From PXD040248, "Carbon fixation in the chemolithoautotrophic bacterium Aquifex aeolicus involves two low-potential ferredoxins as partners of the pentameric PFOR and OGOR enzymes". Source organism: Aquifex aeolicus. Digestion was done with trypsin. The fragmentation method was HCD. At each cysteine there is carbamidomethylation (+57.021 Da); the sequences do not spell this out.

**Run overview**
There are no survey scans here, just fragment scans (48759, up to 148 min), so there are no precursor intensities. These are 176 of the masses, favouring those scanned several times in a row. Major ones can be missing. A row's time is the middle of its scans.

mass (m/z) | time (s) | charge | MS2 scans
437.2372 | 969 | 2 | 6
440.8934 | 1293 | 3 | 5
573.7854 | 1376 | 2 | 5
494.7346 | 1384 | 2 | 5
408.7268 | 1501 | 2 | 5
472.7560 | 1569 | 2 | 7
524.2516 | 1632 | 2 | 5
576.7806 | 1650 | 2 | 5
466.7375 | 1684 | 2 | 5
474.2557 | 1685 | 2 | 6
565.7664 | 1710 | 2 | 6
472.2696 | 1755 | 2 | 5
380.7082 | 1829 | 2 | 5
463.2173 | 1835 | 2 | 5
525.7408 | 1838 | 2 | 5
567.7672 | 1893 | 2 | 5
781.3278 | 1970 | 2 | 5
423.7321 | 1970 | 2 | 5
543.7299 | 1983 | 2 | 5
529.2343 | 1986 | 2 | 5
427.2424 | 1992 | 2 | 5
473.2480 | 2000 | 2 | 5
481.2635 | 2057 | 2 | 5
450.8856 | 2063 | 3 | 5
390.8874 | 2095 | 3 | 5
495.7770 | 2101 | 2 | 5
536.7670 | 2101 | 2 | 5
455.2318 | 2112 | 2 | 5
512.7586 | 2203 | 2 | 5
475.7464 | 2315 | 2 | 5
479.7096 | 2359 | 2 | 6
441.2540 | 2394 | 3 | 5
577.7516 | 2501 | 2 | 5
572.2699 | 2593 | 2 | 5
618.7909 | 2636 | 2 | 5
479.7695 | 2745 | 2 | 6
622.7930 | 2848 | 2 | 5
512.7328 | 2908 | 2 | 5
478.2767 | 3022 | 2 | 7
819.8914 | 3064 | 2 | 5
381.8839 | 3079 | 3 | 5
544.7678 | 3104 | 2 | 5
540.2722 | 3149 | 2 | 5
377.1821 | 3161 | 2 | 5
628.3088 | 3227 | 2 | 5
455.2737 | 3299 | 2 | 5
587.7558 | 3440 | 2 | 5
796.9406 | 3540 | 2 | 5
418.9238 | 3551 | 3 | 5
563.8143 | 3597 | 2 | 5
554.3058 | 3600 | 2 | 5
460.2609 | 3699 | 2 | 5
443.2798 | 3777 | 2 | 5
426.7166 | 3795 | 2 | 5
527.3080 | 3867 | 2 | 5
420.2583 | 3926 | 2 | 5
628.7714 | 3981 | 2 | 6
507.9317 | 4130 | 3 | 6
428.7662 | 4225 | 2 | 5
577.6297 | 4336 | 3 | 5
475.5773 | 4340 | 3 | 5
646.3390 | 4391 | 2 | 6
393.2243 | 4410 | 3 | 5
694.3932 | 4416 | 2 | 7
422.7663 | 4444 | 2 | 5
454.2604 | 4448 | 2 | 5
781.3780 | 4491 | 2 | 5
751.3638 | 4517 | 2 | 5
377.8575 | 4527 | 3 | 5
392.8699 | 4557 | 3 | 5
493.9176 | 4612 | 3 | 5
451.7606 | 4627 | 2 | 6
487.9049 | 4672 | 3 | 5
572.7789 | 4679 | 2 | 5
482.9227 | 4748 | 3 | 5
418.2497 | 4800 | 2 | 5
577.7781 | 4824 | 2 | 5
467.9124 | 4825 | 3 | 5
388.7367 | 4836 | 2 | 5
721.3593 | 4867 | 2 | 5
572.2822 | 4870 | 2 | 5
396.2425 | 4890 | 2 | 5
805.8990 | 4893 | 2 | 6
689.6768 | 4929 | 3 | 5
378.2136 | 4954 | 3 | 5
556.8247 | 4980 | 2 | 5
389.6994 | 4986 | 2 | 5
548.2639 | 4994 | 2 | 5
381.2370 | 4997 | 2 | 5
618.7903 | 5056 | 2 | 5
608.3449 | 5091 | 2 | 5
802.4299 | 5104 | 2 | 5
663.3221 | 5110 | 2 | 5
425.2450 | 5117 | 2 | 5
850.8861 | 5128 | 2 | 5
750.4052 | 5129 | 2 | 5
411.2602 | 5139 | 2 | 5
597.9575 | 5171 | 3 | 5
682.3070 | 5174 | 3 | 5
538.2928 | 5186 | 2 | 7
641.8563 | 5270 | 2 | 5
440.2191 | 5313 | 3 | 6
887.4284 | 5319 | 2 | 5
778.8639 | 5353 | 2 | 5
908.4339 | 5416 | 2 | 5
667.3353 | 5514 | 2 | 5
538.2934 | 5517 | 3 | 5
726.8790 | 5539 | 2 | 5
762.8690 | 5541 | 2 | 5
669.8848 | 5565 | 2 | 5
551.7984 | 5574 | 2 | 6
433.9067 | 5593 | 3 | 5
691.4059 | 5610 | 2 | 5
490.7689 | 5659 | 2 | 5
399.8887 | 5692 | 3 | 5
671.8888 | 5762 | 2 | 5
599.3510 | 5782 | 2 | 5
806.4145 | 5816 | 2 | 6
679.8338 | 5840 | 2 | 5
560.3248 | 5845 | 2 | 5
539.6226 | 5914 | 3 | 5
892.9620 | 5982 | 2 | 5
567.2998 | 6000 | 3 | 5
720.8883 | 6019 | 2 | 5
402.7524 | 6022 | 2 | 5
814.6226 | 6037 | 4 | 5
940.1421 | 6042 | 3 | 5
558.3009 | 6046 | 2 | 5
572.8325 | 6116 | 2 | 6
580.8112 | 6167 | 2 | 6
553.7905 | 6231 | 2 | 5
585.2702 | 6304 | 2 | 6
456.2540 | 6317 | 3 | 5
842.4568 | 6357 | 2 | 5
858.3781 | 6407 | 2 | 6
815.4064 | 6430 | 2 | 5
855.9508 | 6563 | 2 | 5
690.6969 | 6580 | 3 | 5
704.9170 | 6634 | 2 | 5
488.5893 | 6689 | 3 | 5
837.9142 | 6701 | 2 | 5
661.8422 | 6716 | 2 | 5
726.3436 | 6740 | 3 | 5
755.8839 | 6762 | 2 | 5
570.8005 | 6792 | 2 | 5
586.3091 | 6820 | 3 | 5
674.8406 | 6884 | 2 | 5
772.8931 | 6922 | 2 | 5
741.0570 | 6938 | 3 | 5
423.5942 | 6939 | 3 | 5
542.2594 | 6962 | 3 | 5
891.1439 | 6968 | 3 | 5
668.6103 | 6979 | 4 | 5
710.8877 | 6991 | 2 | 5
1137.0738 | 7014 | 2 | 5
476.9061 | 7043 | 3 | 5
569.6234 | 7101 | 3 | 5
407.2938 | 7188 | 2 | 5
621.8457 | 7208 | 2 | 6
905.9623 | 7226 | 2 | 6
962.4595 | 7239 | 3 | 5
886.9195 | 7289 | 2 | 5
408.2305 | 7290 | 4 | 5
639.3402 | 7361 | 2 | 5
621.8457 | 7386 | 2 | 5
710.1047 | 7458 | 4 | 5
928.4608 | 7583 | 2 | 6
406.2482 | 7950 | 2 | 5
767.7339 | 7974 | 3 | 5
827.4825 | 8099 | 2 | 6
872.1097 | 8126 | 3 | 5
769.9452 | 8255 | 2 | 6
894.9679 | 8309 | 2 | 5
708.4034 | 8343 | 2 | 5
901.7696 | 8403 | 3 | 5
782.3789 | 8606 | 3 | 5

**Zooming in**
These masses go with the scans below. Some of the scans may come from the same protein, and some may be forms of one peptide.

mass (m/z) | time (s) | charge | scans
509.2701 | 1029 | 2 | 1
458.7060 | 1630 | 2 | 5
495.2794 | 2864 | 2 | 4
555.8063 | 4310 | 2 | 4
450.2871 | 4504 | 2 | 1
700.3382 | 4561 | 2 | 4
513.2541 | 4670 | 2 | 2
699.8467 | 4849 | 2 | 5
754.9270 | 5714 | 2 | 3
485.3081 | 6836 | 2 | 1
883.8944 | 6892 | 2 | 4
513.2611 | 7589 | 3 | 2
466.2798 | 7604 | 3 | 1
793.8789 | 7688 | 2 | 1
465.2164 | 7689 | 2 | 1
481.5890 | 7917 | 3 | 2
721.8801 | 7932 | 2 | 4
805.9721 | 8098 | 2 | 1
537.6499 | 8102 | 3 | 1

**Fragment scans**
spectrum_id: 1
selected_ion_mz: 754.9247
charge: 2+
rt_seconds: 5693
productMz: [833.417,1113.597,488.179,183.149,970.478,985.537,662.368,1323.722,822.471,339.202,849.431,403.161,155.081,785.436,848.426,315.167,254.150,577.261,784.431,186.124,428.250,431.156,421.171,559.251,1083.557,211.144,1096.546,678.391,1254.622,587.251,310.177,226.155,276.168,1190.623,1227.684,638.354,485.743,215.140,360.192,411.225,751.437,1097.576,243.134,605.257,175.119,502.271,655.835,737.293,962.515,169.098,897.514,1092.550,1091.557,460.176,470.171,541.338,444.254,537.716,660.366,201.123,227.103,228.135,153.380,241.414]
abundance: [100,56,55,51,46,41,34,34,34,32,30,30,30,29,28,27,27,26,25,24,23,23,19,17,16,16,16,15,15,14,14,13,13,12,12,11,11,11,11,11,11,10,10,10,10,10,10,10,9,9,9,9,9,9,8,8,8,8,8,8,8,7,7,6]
Ions assigned: {"169.10": "b2-NH3", "186.12": "b2", "310.18": "y2", "339.20": "PIQ internal", "411.23": "y3", "502.27": "PIQY internal", "638.35": "y5", "662.37": "y11^2", "751.44": "y6", "822.47": "y7", "985.54": "b9", "1113.60": "y9", "1323.72": "y11"}
Peptide: GKPIQYALNLTYK
Probability: 0.99
From: Iron-sulfur cluster assembly scaffold protein IscU (iscU, O67045)
Apparently also in the isolation window: TVNLLHPSPFETR, charge 2, m/z 755.90; its peaks: y1 175.12, b2 201.12, y2 276.17, b3 315.17, b4 428.25, b5 541.34, b6 678.39, y7 833.42, y8 970.48, y9 1083.56

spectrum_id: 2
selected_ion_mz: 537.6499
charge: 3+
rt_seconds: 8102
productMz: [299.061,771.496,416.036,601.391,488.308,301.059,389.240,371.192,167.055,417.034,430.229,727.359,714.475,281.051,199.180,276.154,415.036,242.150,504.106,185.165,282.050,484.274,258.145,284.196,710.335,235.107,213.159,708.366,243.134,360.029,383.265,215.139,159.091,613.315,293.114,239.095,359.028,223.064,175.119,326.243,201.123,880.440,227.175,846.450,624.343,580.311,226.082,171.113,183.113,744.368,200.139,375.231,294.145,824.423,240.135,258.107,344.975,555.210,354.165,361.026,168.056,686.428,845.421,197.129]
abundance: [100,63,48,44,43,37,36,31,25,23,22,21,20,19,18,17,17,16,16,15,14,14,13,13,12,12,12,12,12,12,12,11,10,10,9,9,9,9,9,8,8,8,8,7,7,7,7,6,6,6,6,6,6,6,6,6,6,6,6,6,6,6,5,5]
Ions assigned: {"242.15": "b2", "258.15": "y2-H2O", "276.15": "y2", "284.20": "LGL internal", "326.24": "LIV internal", "354.17": "b3-NH3", "371.19": "b3", "383.27": "GLIV internal", "389.24": "y3", "484.27": "b4", "488.31": "y4", "601.39": "y5", "613.32": "b5", "710.34": "b6-NH3", "714.48": "y6", "727.36": "b6", "771.50": "y7", "880.44": "b8-NH3"}
Peptide: IQEIENLGLIVLEK
Probability: 0.99
From: RCK C-terminal domain-containing protein (aq_414, O66730)

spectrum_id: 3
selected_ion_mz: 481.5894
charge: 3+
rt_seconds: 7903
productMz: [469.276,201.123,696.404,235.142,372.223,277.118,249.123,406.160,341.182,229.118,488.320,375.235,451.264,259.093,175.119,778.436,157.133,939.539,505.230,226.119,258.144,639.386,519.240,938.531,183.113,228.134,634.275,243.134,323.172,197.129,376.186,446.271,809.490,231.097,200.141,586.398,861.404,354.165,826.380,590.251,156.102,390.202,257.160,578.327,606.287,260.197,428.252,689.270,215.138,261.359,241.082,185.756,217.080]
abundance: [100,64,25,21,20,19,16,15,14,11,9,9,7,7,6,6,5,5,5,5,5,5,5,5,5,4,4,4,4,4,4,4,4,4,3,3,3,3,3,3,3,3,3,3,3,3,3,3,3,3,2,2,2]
Ions assigned: {"201.12": "a2", "215.14": "EL-CO internal", "226.12": "PQ internal", "228.13": "LGG internal", "229.12": "b2", "231.10": "EE-CO internal", "235.14": "y4^2", "241.08": "EE-H2O internal", "243.13": "EL internal", "249.12": "FE-CO internal", "257.16": "y2-H2O", "258.14": "y2-NH3", "259.09": "EE internal", "277.12": "FE internal", "323.17": "PPQ internal", "372.22": "y3", "376.19": "b3", "390.20": "IFE internal", "406.16": "FEE internal", "451.26": "y4-H2O", "469.28": "y4", "505.23": "b4", "634.28": "b5", "639.39": "y6", "696.40": "y7", "809.49": "y8", "861.40": "b8", "938.53": "y9", "939.54": "y9 M+1"}
Peptide: DIFEELGGLPPQK
Probability: 0.99
From: Iron-sulfur cluster assembly scaffold protein IscU (iscU, O67045)

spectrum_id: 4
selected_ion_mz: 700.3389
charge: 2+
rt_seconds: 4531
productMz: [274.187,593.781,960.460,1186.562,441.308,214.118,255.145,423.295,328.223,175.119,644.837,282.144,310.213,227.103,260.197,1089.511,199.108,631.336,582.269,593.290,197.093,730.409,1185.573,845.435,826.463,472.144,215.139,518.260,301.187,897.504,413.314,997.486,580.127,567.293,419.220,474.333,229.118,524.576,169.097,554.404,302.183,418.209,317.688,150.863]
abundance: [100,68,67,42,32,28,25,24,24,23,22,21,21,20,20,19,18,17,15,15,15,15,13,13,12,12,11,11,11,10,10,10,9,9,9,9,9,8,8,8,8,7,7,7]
Ions assigned: {"175.12": "y1", "197.09": "b2-NH3", "199.11": "PE-CO internal", "214.12": "b2", "227.10": "PE internal", "274.19": "y2", "518.26": "y4", "593.78": "y10^2", "631.34": "y5", "730.41": "y6", "845.44": "y7", "960.46": "y8", "1089.51": "y9", "1186.56": "y10"}
Peptide: VNPEN[+0.9840]DVIEDVR
Probability: 0.99
From: Iron-sulfur cluster assembly scaffold protein IscU (iscU, O67045)

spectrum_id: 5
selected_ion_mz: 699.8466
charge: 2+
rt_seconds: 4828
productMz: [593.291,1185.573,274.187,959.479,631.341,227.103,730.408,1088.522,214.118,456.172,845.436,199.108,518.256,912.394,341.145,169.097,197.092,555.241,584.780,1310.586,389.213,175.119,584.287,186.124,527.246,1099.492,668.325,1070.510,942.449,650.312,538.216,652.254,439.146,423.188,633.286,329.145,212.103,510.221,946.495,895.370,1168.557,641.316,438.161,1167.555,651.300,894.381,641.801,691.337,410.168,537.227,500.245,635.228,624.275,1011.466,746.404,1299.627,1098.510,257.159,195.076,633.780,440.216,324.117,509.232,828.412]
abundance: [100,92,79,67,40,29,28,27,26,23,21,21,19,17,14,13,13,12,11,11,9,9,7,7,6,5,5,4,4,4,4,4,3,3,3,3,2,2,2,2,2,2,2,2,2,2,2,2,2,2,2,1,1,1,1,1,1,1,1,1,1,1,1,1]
Against scan 4, this peptide measures about 0.98 Da lighter. Shared peaks include that scan's b2, y1, y2, y4, y5, y6 and y7. Moved by the same mass, divided by the ion's charge: that scan's y8 to 959.48, y9 to 1088.52, y10 to 1185.57, y10^2 to 593.29.
Ions assigned: {"175.12": "y1", "186.12": "a2", "197.09": "b2-NH3", "199.11": "PE-CO internal", "212.10": "NP internal", "214.12": "b2", "227.10": "PE internal", "257.16": "y2-NH3", "274.19": "y2", "329.15": "NDV internal", "341.15": "NPE internal", "389.21": "y3", "423.19": "b4-NH3", "440.22": "b4", "456.17": "PEND internal", "500.25": "y4-H2O", "518.26": "y4", "537.23": "b5-NH3", "555.24": "PENDV internal", "584.29": "y10-H2O^2", "584.78": "y10-NH3^2", "593.29": "y10^2", "631.34": "y5", "641.80": "y11-NH3^2", "650.31": "y11^2", "652.25": "b6-NH3", "668.33": "PENDVI internal", "691.34": "p-NH3^2", "730.41": "y6", "828.41": "y7-NH3", "845.44": "y7", "942.45": "y8-NH3", "959.48": "y8", "1070.51": "y9-H2O", "1088.52": "y9", "1167.56": "y10-H2O", "1168.56": "y10-NH3", "1185.57": "y10", "1299.63": "y11"}
Peptide: VNPENDVIEDVR
Probability: 0.99
From: Iron-sulfur cluster assembly scaffold protein IscU (iscU, O67045)

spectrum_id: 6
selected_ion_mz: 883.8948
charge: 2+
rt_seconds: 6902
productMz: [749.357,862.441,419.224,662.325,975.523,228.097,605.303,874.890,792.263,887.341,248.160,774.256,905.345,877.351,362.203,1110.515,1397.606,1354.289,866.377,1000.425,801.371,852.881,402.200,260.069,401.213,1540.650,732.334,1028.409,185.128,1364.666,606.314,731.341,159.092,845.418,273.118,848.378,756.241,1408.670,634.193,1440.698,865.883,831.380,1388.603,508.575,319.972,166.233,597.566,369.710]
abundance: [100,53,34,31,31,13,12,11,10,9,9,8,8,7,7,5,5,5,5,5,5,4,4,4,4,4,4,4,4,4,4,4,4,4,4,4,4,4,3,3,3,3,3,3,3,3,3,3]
Ions assigned: -
Peptide: no reliable match

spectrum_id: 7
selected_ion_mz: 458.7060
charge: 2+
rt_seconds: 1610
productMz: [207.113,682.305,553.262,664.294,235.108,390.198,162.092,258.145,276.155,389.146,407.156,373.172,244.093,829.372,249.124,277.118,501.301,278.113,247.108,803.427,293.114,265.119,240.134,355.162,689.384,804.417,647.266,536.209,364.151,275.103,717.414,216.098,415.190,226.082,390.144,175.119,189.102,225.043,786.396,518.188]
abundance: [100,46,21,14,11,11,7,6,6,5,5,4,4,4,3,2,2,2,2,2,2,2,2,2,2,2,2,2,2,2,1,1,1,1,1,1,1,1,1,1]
Ions assigned: {"207.11": "a2", "216.10": "NE-CO internal", "226.08": "NE-H2O internal", "235.11": "b2", "244.09": "NE internal", "249.12": "FE-CO internal", "258.15": "y2-H2O", "265.12": "EY-CO internal", "275.10": "EY-H2O internal", "276.16": "y2", "277.12": "FE internal", "278.11": "YN internal", "293.11": "EY internal", "364.15": "b3", "373.17": "y3-NH3", "389.15": "EYN-H2O internal", "390.20": "y3", "407.16": "EYN internal", "415.19": "y6^2", "553.26": "y4", "664.29": "y5-H2O", "682.31": "y5", "829.37": "y6"}
Peptide: SFEYNEK
Probability: 0.99
From: Iron-sulfur cluster assembly scaffold protein IscU (iscU, O67045)

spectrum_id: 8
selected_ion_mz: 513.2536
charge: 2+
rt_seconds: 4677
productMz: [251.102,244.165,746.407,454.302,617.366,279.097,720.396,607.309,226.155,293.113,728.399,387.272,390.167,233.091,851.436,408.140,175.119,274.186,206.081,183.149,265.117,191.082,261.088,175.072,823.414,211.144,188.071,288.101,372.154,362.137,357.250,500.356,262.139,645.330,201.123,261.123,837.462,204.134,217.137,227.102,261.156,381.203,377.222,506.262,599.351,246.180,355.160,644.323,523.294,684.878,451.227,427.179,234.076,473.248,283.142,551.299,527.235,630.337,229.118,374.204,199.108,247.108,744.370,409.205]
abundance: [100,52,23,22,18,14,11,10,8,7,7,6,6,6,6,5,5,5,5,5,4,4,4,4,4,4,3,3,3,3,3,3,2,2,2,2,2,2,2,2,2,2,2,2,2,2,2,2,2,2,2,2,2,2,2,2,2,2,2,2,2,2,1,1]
Ions assigned: {"175.07": "b2", "246.18": "y2", "288.10": "b3-H2O", "377.22": "y3", "506.26": "y4", "607.31": "y5", "720.40": "y6", "851.44": "y7"}
Peptide: SSMLTEMVK
Probability: 0.90
From: Iron-sulfur cluster assembly scaffold protein IscU (iscU, O67045)
Apparently also in the isolation window: DYEYPLPK, charge 2, m/z 512.75; its peaks: y2 244.17, b2 279.10, y3 357.25, b3 408.14, y4 454.30, y5 617.37, y6 746.41

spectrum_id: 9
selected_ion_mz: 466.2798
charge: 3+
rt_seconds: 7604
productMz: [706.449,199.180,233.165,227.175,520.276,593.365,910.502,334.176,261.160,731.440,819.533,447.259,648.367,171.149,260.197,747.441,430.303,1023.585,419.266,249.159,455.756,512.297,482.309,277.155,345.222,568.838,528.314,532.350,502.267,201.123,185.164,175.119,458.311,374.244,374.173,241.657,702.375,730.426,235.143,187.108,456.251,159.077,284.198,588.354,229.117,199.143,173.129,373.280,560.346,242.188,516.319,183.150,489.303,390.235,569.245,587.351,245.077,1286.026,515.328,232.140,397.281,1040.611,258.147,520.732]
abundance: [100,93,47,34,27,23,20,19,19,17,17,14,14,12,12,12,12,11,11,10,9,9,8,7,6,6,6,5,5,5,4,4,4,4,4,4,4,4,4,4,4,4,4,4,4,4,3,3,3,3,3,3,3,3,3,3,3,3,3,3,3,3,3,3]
Ions assigned: {"233.17": "a2", "258.15": "y2-H2O", "261.16": "b2", "374.17": "PFE internal", "374.24": "b3", "455.76": "y7^2", "502.27": "y4-H2O", "512.30": "y8^2", "520.28": "y4", "568.84": "y9^2", "648.37": "y5", "747.44": "y6", "910.50": "y7", "1023.59": "y8"}
Peptide: LFILYVKPFEK
Probability: 0.99
From: RCK C-terminal domain-containing protein (aq_414, O66730)
Apparently also in the isolation window: LILYGLLK, charge 2, m/z 466.81; its peaks: b2 227.18, y2 260.20, y3 373.28, y4 430.30, b5 560.35, y5 593.37, y6 706.45, y7 819.53

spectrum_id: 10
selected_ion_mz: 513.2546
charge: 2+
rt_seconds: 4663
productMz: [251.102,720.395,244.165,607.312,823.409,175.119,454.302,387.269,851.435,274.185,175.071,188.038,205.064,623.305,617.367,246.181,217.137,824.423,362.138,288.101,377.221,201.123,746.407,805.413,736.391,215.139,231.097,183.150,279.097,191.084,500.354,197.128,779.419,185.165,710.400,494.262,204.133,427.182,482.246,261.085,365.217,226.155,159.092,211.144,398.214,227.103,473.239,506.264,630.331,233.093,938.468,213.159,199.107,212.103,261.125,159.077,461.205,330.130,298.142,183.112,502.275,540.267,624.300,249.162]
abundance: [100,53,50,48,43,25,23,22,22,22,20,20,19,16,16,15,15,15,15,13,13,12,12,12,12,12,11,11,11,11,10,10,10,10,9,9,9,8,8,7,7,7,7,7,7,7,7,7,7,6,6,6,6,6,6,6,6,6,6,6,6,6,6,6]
The same precursor as scan 8 and at about the same time. Recurring here: that scan's b2, y2, y3, y4, y5, y6 and y7.
Ions assigned: {"175.07": "b2", "246.18": "y2", "288.10": "b3-H2O", "362.14": "TEM internal", "377.22": "y3", "461.21": "TEMV internal", "506.26": "y4", "607.31": "y5", "720.40": "y6", "851.44": "y7", "938.47": "y8"}
Peptide: SSMLTEMVK
Probability: 0.99
From: Iron-sulfur cluster assembly scaffold protein IscU (iscU, O67045)

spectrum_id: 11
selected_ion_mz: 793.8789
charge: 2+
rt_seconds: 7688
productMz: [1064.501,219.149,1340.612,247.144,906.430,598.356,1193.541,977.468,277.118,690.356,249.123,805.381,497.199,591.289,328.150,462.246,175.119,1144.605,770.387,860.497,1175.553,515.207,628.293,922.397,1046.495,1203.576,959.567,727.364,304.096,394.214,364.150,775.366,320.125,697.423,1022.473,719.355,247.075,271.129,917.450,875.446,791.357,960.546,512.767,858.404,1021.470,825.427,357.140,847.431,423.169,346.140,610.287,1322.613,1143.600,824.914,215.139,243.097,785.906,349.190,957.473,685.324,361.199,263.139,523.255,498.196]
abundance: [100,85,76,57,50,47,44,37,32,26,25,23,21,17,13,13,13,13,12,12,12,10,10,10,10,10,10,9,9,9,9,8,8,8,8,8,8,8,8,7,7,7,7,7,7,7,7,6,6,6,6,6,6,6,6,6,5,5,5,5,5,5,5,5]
Ions assigned: {"175.12": "y1", "219.15": "a2", "247.14": "b2", "249.12": "FE-CO internal", "277.12": "FE internal", "346.14": "FES-H2O internal", "361.20": "y2", "364.15": "FES internal", "394.21": "b3", "462.25": "y3", "523.26": "b4", "591.29": "y4", "610.29": "b5", "690.36": "y5", "805.38": "y6", "906.43": "y7", "977.47": "y8", "1046.50": "y9-H2O", "1064.50": "y9", "1193.54": "y10", "1322.61": "y11-H2O", "1340.61": "y11"}
Peptide: FVFESATDVETWR
Probability: 0.99
From: RCK C-terminal domain-containing protein (aq_414, O66730)

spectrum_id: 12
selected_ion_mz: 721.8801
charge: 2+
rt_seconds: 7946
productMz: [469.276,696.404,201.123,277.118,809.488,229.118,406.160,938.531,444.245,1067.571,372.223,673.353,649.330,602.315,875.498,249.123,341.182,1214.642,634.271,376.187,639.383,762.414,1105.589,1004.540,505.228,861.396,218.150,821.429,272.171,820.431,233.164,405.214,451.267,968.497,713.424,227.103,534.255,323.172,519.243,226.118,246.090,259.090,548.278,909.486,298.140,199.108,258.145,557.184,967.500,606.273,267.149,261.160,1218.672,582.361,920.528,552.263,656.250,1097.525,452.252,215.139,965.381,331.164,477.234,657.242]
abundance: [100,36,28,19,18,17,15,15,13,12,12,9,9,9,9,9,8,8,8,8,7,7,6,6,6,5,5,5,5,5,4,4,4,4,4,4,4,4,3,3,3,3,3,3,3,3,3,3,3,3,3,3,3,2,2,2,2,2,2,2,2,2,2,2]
The same neutral mass as scan 3, in a different charge state. Shared peaks include scan 3's b5, b8, y3, y4, y6, y7, y8 and y9.
Ions assigned: {"201.12": "a2", "226.12": "PQ internal", "229.12": "b2", "233.16": "IF-CO internal", "249.12": "FE-CO internal", "258.15": "y2-NH3", "259.09": "EE internal", "261.16": "IF internal", "277.12": "FE internal", "323.17": "PPQ internal", "372.22": "y3", "376.19": "b3", "406.16": "FEE internal", "451.27": "y4-H2O", "452.25": "y4-NH3", "469.28": "y4", "477.23": "a4", "505.23": "b4", "519.24": "IFEE internal", "582.36": "y5", "606.27": "a5", "634.27": "b5", "639.38": "y6", "696.40": "y7", "809.49": "y8", "861.40": "b8", "920.53": "y9-H2O", "938.53": "y9", "1067.57": "y10", "1214.64": "y11"}
Peptide: DIFEELGGLPPQK
Probability: 0.99
From: Iron-sulfur cluster assembly scaffold protein IscU (iscU, O67045)
Apparently also in the isolation window: ENTDDVYAGVEFFAGTPEAK, charge 3, m/z 720.66; its peaks: y2 218.15, y4 444.25, y6 602.32, y7 673.35, b9 965.38

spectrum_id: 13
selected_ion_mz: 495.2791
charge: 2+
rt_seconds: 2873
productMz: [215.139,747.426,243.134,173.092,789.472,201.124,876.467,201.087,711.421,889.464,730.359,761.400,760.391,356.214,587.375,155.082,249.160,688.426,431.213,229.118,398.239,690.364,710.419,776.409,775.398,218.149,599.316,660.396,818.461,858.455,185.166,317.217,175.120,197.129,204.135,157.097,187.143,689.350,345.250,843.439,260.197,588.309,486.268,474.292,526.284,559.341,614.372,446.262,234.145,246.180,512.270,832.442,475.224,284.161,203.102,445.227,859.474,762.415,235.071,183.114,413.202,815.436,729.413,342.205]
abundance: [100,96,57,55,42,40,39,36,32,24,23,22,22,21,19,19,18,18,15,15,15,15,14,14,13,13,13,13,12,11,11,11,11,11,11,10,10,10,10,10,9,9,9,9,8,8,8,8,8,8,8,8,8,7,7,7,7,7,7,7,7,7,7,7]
Ions assigned: {"201.12": "y2-NH3", "215.14": "a2", "218.15": "y2", "243.13": "b2", "317.22": "y3", "342.21": "LEV internal", "413.20": "b4-H2O", "431.21": "b4", "446.26": "y4", "486.27": "p-H2O^2", "526.28": "b5-H2O", "559.34": "y5", "660.40": "y6", "729.41": "y7-H2O", "747.43": "y7", "843.44": "b8", "858.46": "y8-H2O", "876.47": "y8"}
Peptide: LESTLEVAK
Probability: 0.99
From: RCK C-terminal domain-containing protein (aq_414, O66730)

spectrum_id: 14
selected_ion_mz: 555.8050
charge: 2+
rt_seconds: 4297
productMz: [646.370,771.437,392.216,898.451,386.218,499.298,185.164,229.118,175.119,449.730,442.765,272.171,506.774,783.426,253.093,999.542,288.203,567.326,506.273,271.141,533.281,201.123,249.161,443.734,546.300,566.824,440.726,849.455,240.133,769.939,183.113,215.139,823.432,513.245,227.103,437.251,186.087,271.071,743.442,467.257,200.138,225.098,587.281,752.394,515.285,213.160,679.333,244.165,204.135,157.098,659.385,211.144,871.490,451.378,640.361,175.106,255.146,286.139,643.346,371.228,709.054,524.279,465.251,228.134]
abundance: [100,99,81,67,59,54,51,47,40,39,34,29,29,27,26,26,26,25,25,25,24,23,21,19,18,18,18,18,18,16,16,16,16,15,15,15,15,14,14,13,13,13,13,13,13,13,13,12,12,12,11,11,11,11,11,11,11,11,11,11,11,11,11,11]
Ions assigned: {"175.12": "y1", "185.16": "a2", "200.14": "LN-CO internal", "201.12": "LD-CO internal", "213.16": "b2", "225.10": "DH-CO internal", "228.13": "LN internal", "229.12": "LD internal", "253.09": "DH internal", "255.15": "y2-NH3", "272.17": "y2", "386.22": "y3", "392.22": "y6^2", "437.25": "a4", "440.73": "y7-H2O^2", "449.73": "y7^2", "465.25": "b4", "499.30": "y4", "506.27": "y8^2", "506.77": "y8^2 M+1", "513.25": "LDHF internal", "646.37": "y5", "783.43": "y6", "898.45": "y7"}
Peptide: VLDHFLNPR
Probability: 0.99
From: Iron-sulfur cluster assembly scaffold protein IscU (iscU, O67045)

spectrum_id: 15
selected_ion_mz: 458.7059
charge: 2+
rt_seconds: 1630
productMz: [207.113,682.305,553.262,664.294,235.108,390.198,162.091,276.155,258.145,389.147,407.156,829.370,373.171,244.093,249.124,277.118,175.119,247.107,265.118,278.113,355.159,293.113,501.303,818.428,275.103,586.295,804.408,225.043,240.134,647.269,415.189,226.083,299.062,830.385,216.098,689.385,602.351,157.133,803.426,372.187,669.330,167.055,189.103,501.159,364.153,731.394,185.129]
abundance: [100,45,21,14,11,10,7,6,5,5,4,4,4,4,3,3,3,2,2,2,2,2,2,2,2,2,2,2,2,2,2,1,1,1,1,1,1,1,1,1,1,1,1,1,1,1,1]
Same precursor as scan 7 and at about the same time. Shared peaks include scan 7's b2, b3, y2, y3, y4, y5, y6 and y6^2.
Ions assigned: {"207.11": "a2", "216.10": "NE-CO internal", "226.08": "NE-H2O internal", "235.11": "b2", "244.09": "NE internal", "249.12": "FE-CO internal", "258.15": "y2-H2O", "265.12": "EY-CO internal", "275.10": "EY-H2O internal", "276.16": "y2", "277.12": "FE internal", "278.11": "YN internal", "293.11": "EY internal", "364.15": "b3", "372.19": "y3-H2O", "373.17": "y3-NH3", "389.15": "EYN-H2O internal", "390.20": "y3", "407.16": "EYN internal", "415.19": "y6^2", "553.26": "y4", "664.29": "y5-H2O", "682.31": "y5", "829.37": "y6"}
Peptide: SFEYNEK
Probability: 0.99
From: Iron-sulfur cluster assembly scaffold protein IscU (iscU, O67045)

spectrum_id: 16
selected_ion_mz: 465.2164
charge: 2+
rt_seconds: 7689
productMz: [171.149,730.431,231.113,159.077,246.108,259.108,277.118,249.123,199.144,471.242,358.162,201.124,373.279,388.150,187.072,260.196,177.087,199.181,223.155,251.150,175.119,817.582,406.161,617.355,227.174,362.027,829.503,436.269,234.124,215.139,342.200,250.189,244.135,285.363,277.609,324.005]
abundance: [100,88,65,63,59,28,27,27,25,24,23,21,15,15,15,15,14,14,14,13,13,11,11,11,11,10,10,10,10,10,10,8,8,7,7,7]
Ions assigned: {"159.08": "y2-H2O", "177.09": "y2", "246.11": "y3-H2O", "249.12": "a2", "259.11": "b2-H2O", "277.12": "b2", "388.15": "b3-H2O", "406.16": "b3"}
Peptide: EFEFLSGT
Probability: 0.40
From: Iron-sulfur cluster assembly scaffold protein IscU (iscU, O67045), if the peptide is right

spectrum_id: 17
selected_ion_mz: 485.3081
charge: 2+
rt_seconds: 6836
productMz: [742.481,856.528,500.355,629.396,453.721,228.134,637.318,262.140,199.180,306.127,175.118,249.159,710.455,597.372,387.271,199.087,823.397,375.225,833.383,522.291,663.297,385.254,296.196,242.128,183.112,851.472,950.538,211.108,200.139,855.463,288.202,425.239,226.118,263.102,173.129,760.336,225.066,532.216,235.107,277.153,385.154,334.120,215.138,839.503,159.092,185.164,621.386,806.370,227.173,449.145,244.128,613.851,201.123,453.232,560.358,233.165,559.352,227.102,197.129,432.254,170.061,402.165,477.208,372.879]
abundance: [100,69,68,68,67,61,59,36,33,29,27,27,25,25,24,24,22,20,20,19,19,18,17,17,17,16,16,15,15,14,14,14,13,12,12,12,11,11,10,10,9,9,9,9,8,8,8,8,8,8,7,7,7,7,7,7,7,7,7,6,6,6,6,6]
Ions assigned: {"175.12": "y1", "200.14": "a2", "211.11": "b2-NH3", "228.13": "b2", "288.20": "y2", "387.27": "y3", "453.23": "b4-NH3", "500.36": "y4", "629.40": "y5", "742.48": "y6", "839.50": "y7-NH3", "856.53": "y7"}
Peptide: INLELVIR
Probability: 0.99
From: RCK C-terminal domain-containing protein (aq_414, O66730)
Apparently also in the isolation window: M[+15.9949]WDFLDK, charge 2, m/z 485.72; its peaks: y2 262.14, b2 334.12, y3 375.23, b3 449.15, y4 522.29, y5 637.32, y6 823.40

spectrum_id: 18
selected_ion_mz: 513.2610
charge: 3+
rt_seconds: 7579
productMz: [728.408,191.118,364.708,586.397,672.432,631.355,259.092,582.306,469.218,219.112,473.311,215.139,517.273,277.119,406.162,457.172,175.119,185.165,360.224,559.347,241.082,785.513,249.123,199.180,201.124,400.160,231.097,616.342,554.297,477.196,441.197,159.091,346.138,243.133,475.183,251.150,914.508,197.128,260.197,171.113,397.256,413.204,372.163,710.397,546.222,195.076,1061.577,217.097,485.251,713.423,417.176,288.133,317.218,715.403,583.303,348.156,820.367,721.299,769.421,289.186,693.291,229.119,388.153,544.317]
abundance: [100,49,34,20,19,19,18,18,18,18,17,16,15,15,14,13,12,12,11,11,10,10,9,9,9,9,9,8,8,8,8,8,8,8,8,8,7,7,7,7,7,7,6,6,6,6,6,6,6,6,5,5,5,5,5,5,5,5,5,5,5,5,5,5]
Ions assigned: {"191.12": "a2", "219.11": "b2", "260.20": "y2", "348.16": "b3", "364.71": "y6^2", "372.16": "SFH internal", "397.26": "y3", "406.16": "FEE internal", "469.22": "PSFH internal", "477.20": "b4", "485.25": "SFHL internal", "582.31": "PSFHL internal", "631.36": "y5", "693.29": "b6-H2O", "710.40": "y6-H2O", "728.41": "y6", "914.51": "y8", "1061.58": "y9"}
Peptide: AFEEFSVPSFHLK
Probability: 0.99
From: RCK C-terminal domain-containing protein (aq_414, O66730)

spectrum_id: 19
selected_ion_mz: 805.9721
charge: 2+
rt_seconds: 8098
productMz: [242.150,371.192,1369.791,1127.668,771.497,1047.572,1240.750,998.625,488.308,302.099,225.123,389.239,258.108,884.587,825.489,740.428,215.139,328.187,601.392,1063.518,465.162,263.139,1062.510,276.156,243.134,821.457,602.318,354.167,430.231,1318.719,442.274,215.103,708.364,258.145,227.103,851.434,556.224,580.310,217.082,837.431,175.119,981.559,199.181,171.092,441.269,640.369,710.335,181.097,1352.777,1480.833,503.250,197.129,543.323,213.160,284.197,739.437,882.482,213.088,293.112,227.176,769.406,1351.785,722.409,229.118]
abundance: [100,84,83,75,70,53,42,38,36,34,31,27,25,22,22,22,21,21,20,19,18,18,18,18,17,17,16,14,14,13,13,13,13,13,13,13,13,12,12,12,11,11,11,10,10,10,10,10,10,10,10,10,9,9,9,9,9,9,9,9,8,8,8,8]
The same neutral mass as scan 2, in a different charge state and at about the same time. The peaks in common include scan 2's b2, b3, y2, y3, y4, y5 and y7.
Ions assigned: {"199.18": "LI-CO internal", "213.16": "IV internal", "215.14": "EI-CO internal", "225.12": "b2-NH3", "227.18": "LI internal", "242.15": "b2", "243.13": "EI internal", "258.11": "QE internal", "258.15": "y2-H2O", "276.16": "y2", "284.20": "LGL internal", "354.17": "b3-NH3", "371.19": "b3", "389.24": "y3", "488.31": "y4", "601.39": "y5", "710.34": "b6-NH3", "740.43": "y13-H2O^2", "771.50": "y7", "884.59": "y8", "998.63": "y9", "1127.67": "y10", "1240.75": "y11", "1351.79": "y12-H2O", "1352.78": "y12-NH3", "1369.79": "y12", "1480.83": "y13-NH3"}
Peptide: IQEIENLGLIVLEK
Probability: 0.99
From: RCK C-terminal domain-containing protein (aq_414, O66730)

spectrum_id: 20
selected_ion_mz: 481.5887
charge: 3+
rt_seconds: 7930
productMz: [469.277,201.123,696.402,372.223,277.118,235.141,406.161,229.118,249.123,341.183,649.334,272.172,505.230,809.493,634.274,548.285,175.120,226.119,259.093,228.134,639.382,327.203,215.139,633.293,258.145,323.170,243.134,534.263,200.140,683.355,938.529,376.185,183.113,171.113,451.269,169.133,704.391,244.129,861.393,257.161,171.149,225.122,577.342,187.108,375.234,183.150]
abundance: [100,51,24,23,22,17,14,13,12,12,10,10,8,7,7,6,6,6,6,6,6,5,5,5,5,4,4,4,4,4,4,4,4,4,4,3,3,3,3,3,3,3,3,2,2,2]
Same neutral mass as scan 12, in a different charge state and at about the same time. Recurring here: that scan's b5, b8, y3, y4, y6, y7, y8 and y9.
Ions assigned: {"171.11": "LG internal", "201.12": "a2", "215.14": "EL-CO internal", "225.12": "EL-H2O internal", "226.12": "PQ internal", "228.13": "LGG internal", "229.12": "b2", "235.14": "y4^2", "243.13": "EL internal", "249.12": "FE-CO internal", "257.16": "y2-H2O", "258.15": "y2-NH3", "259.09": "EE internal", "277.12": "FE internal", "323.17": "PPQ internal", "372.22": "y3", "376.19": "b3", "406.16": "FEE internal", "451.27": "y4-H2O", "469.28": "y4", "505.23": "b4", "634.27": "b5", "639.38": "y6", "696.40": "y7", "809.49": "y8", "861.39": "b8", "938.53": "y9"}
Peptide: DIFEELGGLPPQK
Probability: 0.99
From: Iron-sulfur cluster assembly scaffold protein IscU (iscU, O67045)

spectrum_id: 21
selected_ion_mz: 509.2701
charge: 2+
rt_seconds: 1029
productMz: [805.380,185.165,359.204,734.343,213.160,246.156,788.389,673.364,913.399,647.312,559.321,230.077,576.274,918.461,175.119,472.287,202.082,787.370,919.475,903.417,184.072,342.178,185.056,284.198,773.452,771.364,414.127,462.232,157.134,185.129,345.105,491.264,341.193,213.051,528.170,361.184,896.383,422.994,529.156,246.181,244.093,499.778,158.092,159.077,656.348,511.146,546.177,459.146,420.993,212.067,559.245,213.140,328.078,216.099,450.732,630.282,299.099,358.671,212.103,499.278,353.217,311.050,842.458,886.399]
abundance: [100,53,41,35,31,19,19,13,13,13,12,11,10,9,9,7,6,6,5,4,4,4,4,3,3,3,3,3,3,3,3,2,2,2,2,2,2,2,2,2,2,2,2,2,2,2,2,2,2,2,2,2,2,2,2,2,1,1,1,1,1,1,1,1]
Ions assigned: {"157.13": "LA-CO internal", "158.09": "y1-NH3", "159.08": "AS internal", "175.12": "y1", "185.13": "LA internal", "185.17": "a2", "213.16": "b2", "216.10": "NT internal", "246.16": "y2", "284.20": "b3", "353.22": "b4-H2O", "358.67": "y7-H2O^2", "361.18": "y3", "450.73": "y9-H2O^2", "462.23": "y4", "559.25": "y5-NH3", "576.27": "y5", "630.28": "y6-NH3", "647.31": "y6", "734.34": "y7", "787.37": "y8-H2O", "805.38": "y8", "918.46": "y9"}
Peptide: VLASANTDAR
Probability: 0.99
From: RCK C-terminal domain-containing protein (aq_414, O66730)
Apparently also in the isolation window: NDDNSIPSR, charge 2, m/z 509.23; its peaks: b2 230.08, b3 345.11, y3 359.20, b4 459.15, y4 472.29, b5 546.18, y5 559.32, y6 673.36, y7 788.39, y8 903.42

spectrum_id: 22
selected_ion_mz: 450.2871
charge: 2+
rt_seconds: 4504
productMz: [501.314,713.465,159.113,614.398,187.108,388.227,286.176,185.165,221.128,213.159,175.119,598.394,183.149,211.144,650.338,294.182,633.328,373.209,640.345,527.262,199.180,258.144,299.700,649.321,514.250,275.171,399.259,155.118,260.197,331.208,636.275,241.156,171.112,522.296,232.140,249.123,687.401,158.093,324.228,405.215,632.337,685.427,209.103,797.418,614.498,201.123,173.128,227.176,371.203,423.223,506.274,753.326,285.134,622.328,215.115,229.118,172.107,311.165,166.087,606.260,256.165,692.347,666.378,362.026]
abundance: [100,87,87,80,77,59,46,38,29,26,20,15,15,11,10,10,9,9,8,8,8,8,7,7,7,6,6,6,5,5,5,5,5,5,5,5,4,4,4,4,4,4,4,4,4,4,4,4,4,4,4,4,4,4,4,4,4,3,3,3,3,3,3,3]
Ions assigned: {"158.09": "y1-NH3", "159.11": "a2", "171.11": "IG internal", "175.12": "y1", "185.17": "VI-CO internal", "187.11": "b2", "199.18": "II-CO internal", "213.16": "VI internal", "215.12": "y2-NH3", "227.18": "II internal", "232.14": "y2", "286.18": "b3", "331.21": "y3", "371.20": "y4-NH3", "388.23": "y4", "399.26": "b4", "501.31": "y5", "614.40": "y6", "713.47": "y7"}
Peptide: SVVIIGVGR
Probability: 0.99
From: RCK C-terminal domain-containing protein (aq_414, O66730)

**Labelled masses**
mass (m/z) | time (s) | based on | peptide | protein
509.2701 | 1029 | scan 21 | VLASANTDAR | RCK C-terminal domain-containing protein (O66730)
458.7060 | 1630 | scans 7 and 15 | SFEYNEK | iscU
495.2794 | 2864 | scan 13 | LESTLEVAK | RCK C-terminal domain-containing protein (O66730)
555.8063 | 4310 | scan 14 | VLDHFLNPR | iscU
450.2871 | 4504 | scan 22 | SVVIIGVGR | RCK C-terminal domain-containing protein (O66730)
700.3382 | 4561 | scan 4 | VNPEN[+0.9840]DVIEDVR | iscU
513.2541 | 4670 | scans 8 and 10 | SSMLTEMVK | iscU
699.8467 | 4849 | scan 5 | VNPENDVIEDVR | iscU
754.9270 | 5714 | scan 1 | GKPIQYALNLTYK | iscU
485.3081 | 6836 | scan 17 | INLELVIR | RCK C-terminal domain-containing protein (O66730)
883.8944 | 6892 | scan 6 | not assigned | -
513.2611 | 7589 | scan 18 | AFEEFSVPSFHLK | RCK C-terminal domain-containing protein (O66730)
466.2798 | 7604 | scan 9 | LFILYVKPFEK | RCK C-terminal domain-containing protein (O66730)
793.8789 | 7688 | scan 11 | FVFESATDVETWR | RCK C-terminal domain-containing protein (O66730)
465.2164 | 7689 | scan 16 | EFEFLSGT (only a guess) | iscU, if the peptide is right
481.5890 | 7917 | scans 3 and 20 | DIFEELGGLPPQK | iscU
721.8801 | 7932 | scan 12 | DIFEELGGLPPQK | iscU
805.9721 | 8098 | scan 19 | IQEIENLGLIVLEK | RCK C-terminal domain-containing protein (O66730)
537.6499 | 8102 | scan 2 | IQEIENLGLIVLEK | RCK C-terminal domain-containing protein (O66730)

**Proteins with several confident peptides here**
- Scans 1, 3, 4, 5, 7, 8, 10, 12, 14, 15 and 20: 6 peptides of Iron-sulfur cluster assembly scaffold protein IscU (iscU, O67045). These scans cover residues 2-17, 46-57 and 70-104 of its 157 residues. Scan 16 may belong here too.
- Scans 2, 9, 11, 13, 17, 18, 19, 21 and 22: 8 peptides of RCK C-terminal domain-containing protein (aq_414, O66730). These scans cover residues 2-10, 50-62, 79-87, 263-276, 290-302, 310-319, 337-347 and 373-380 of its 439 residues.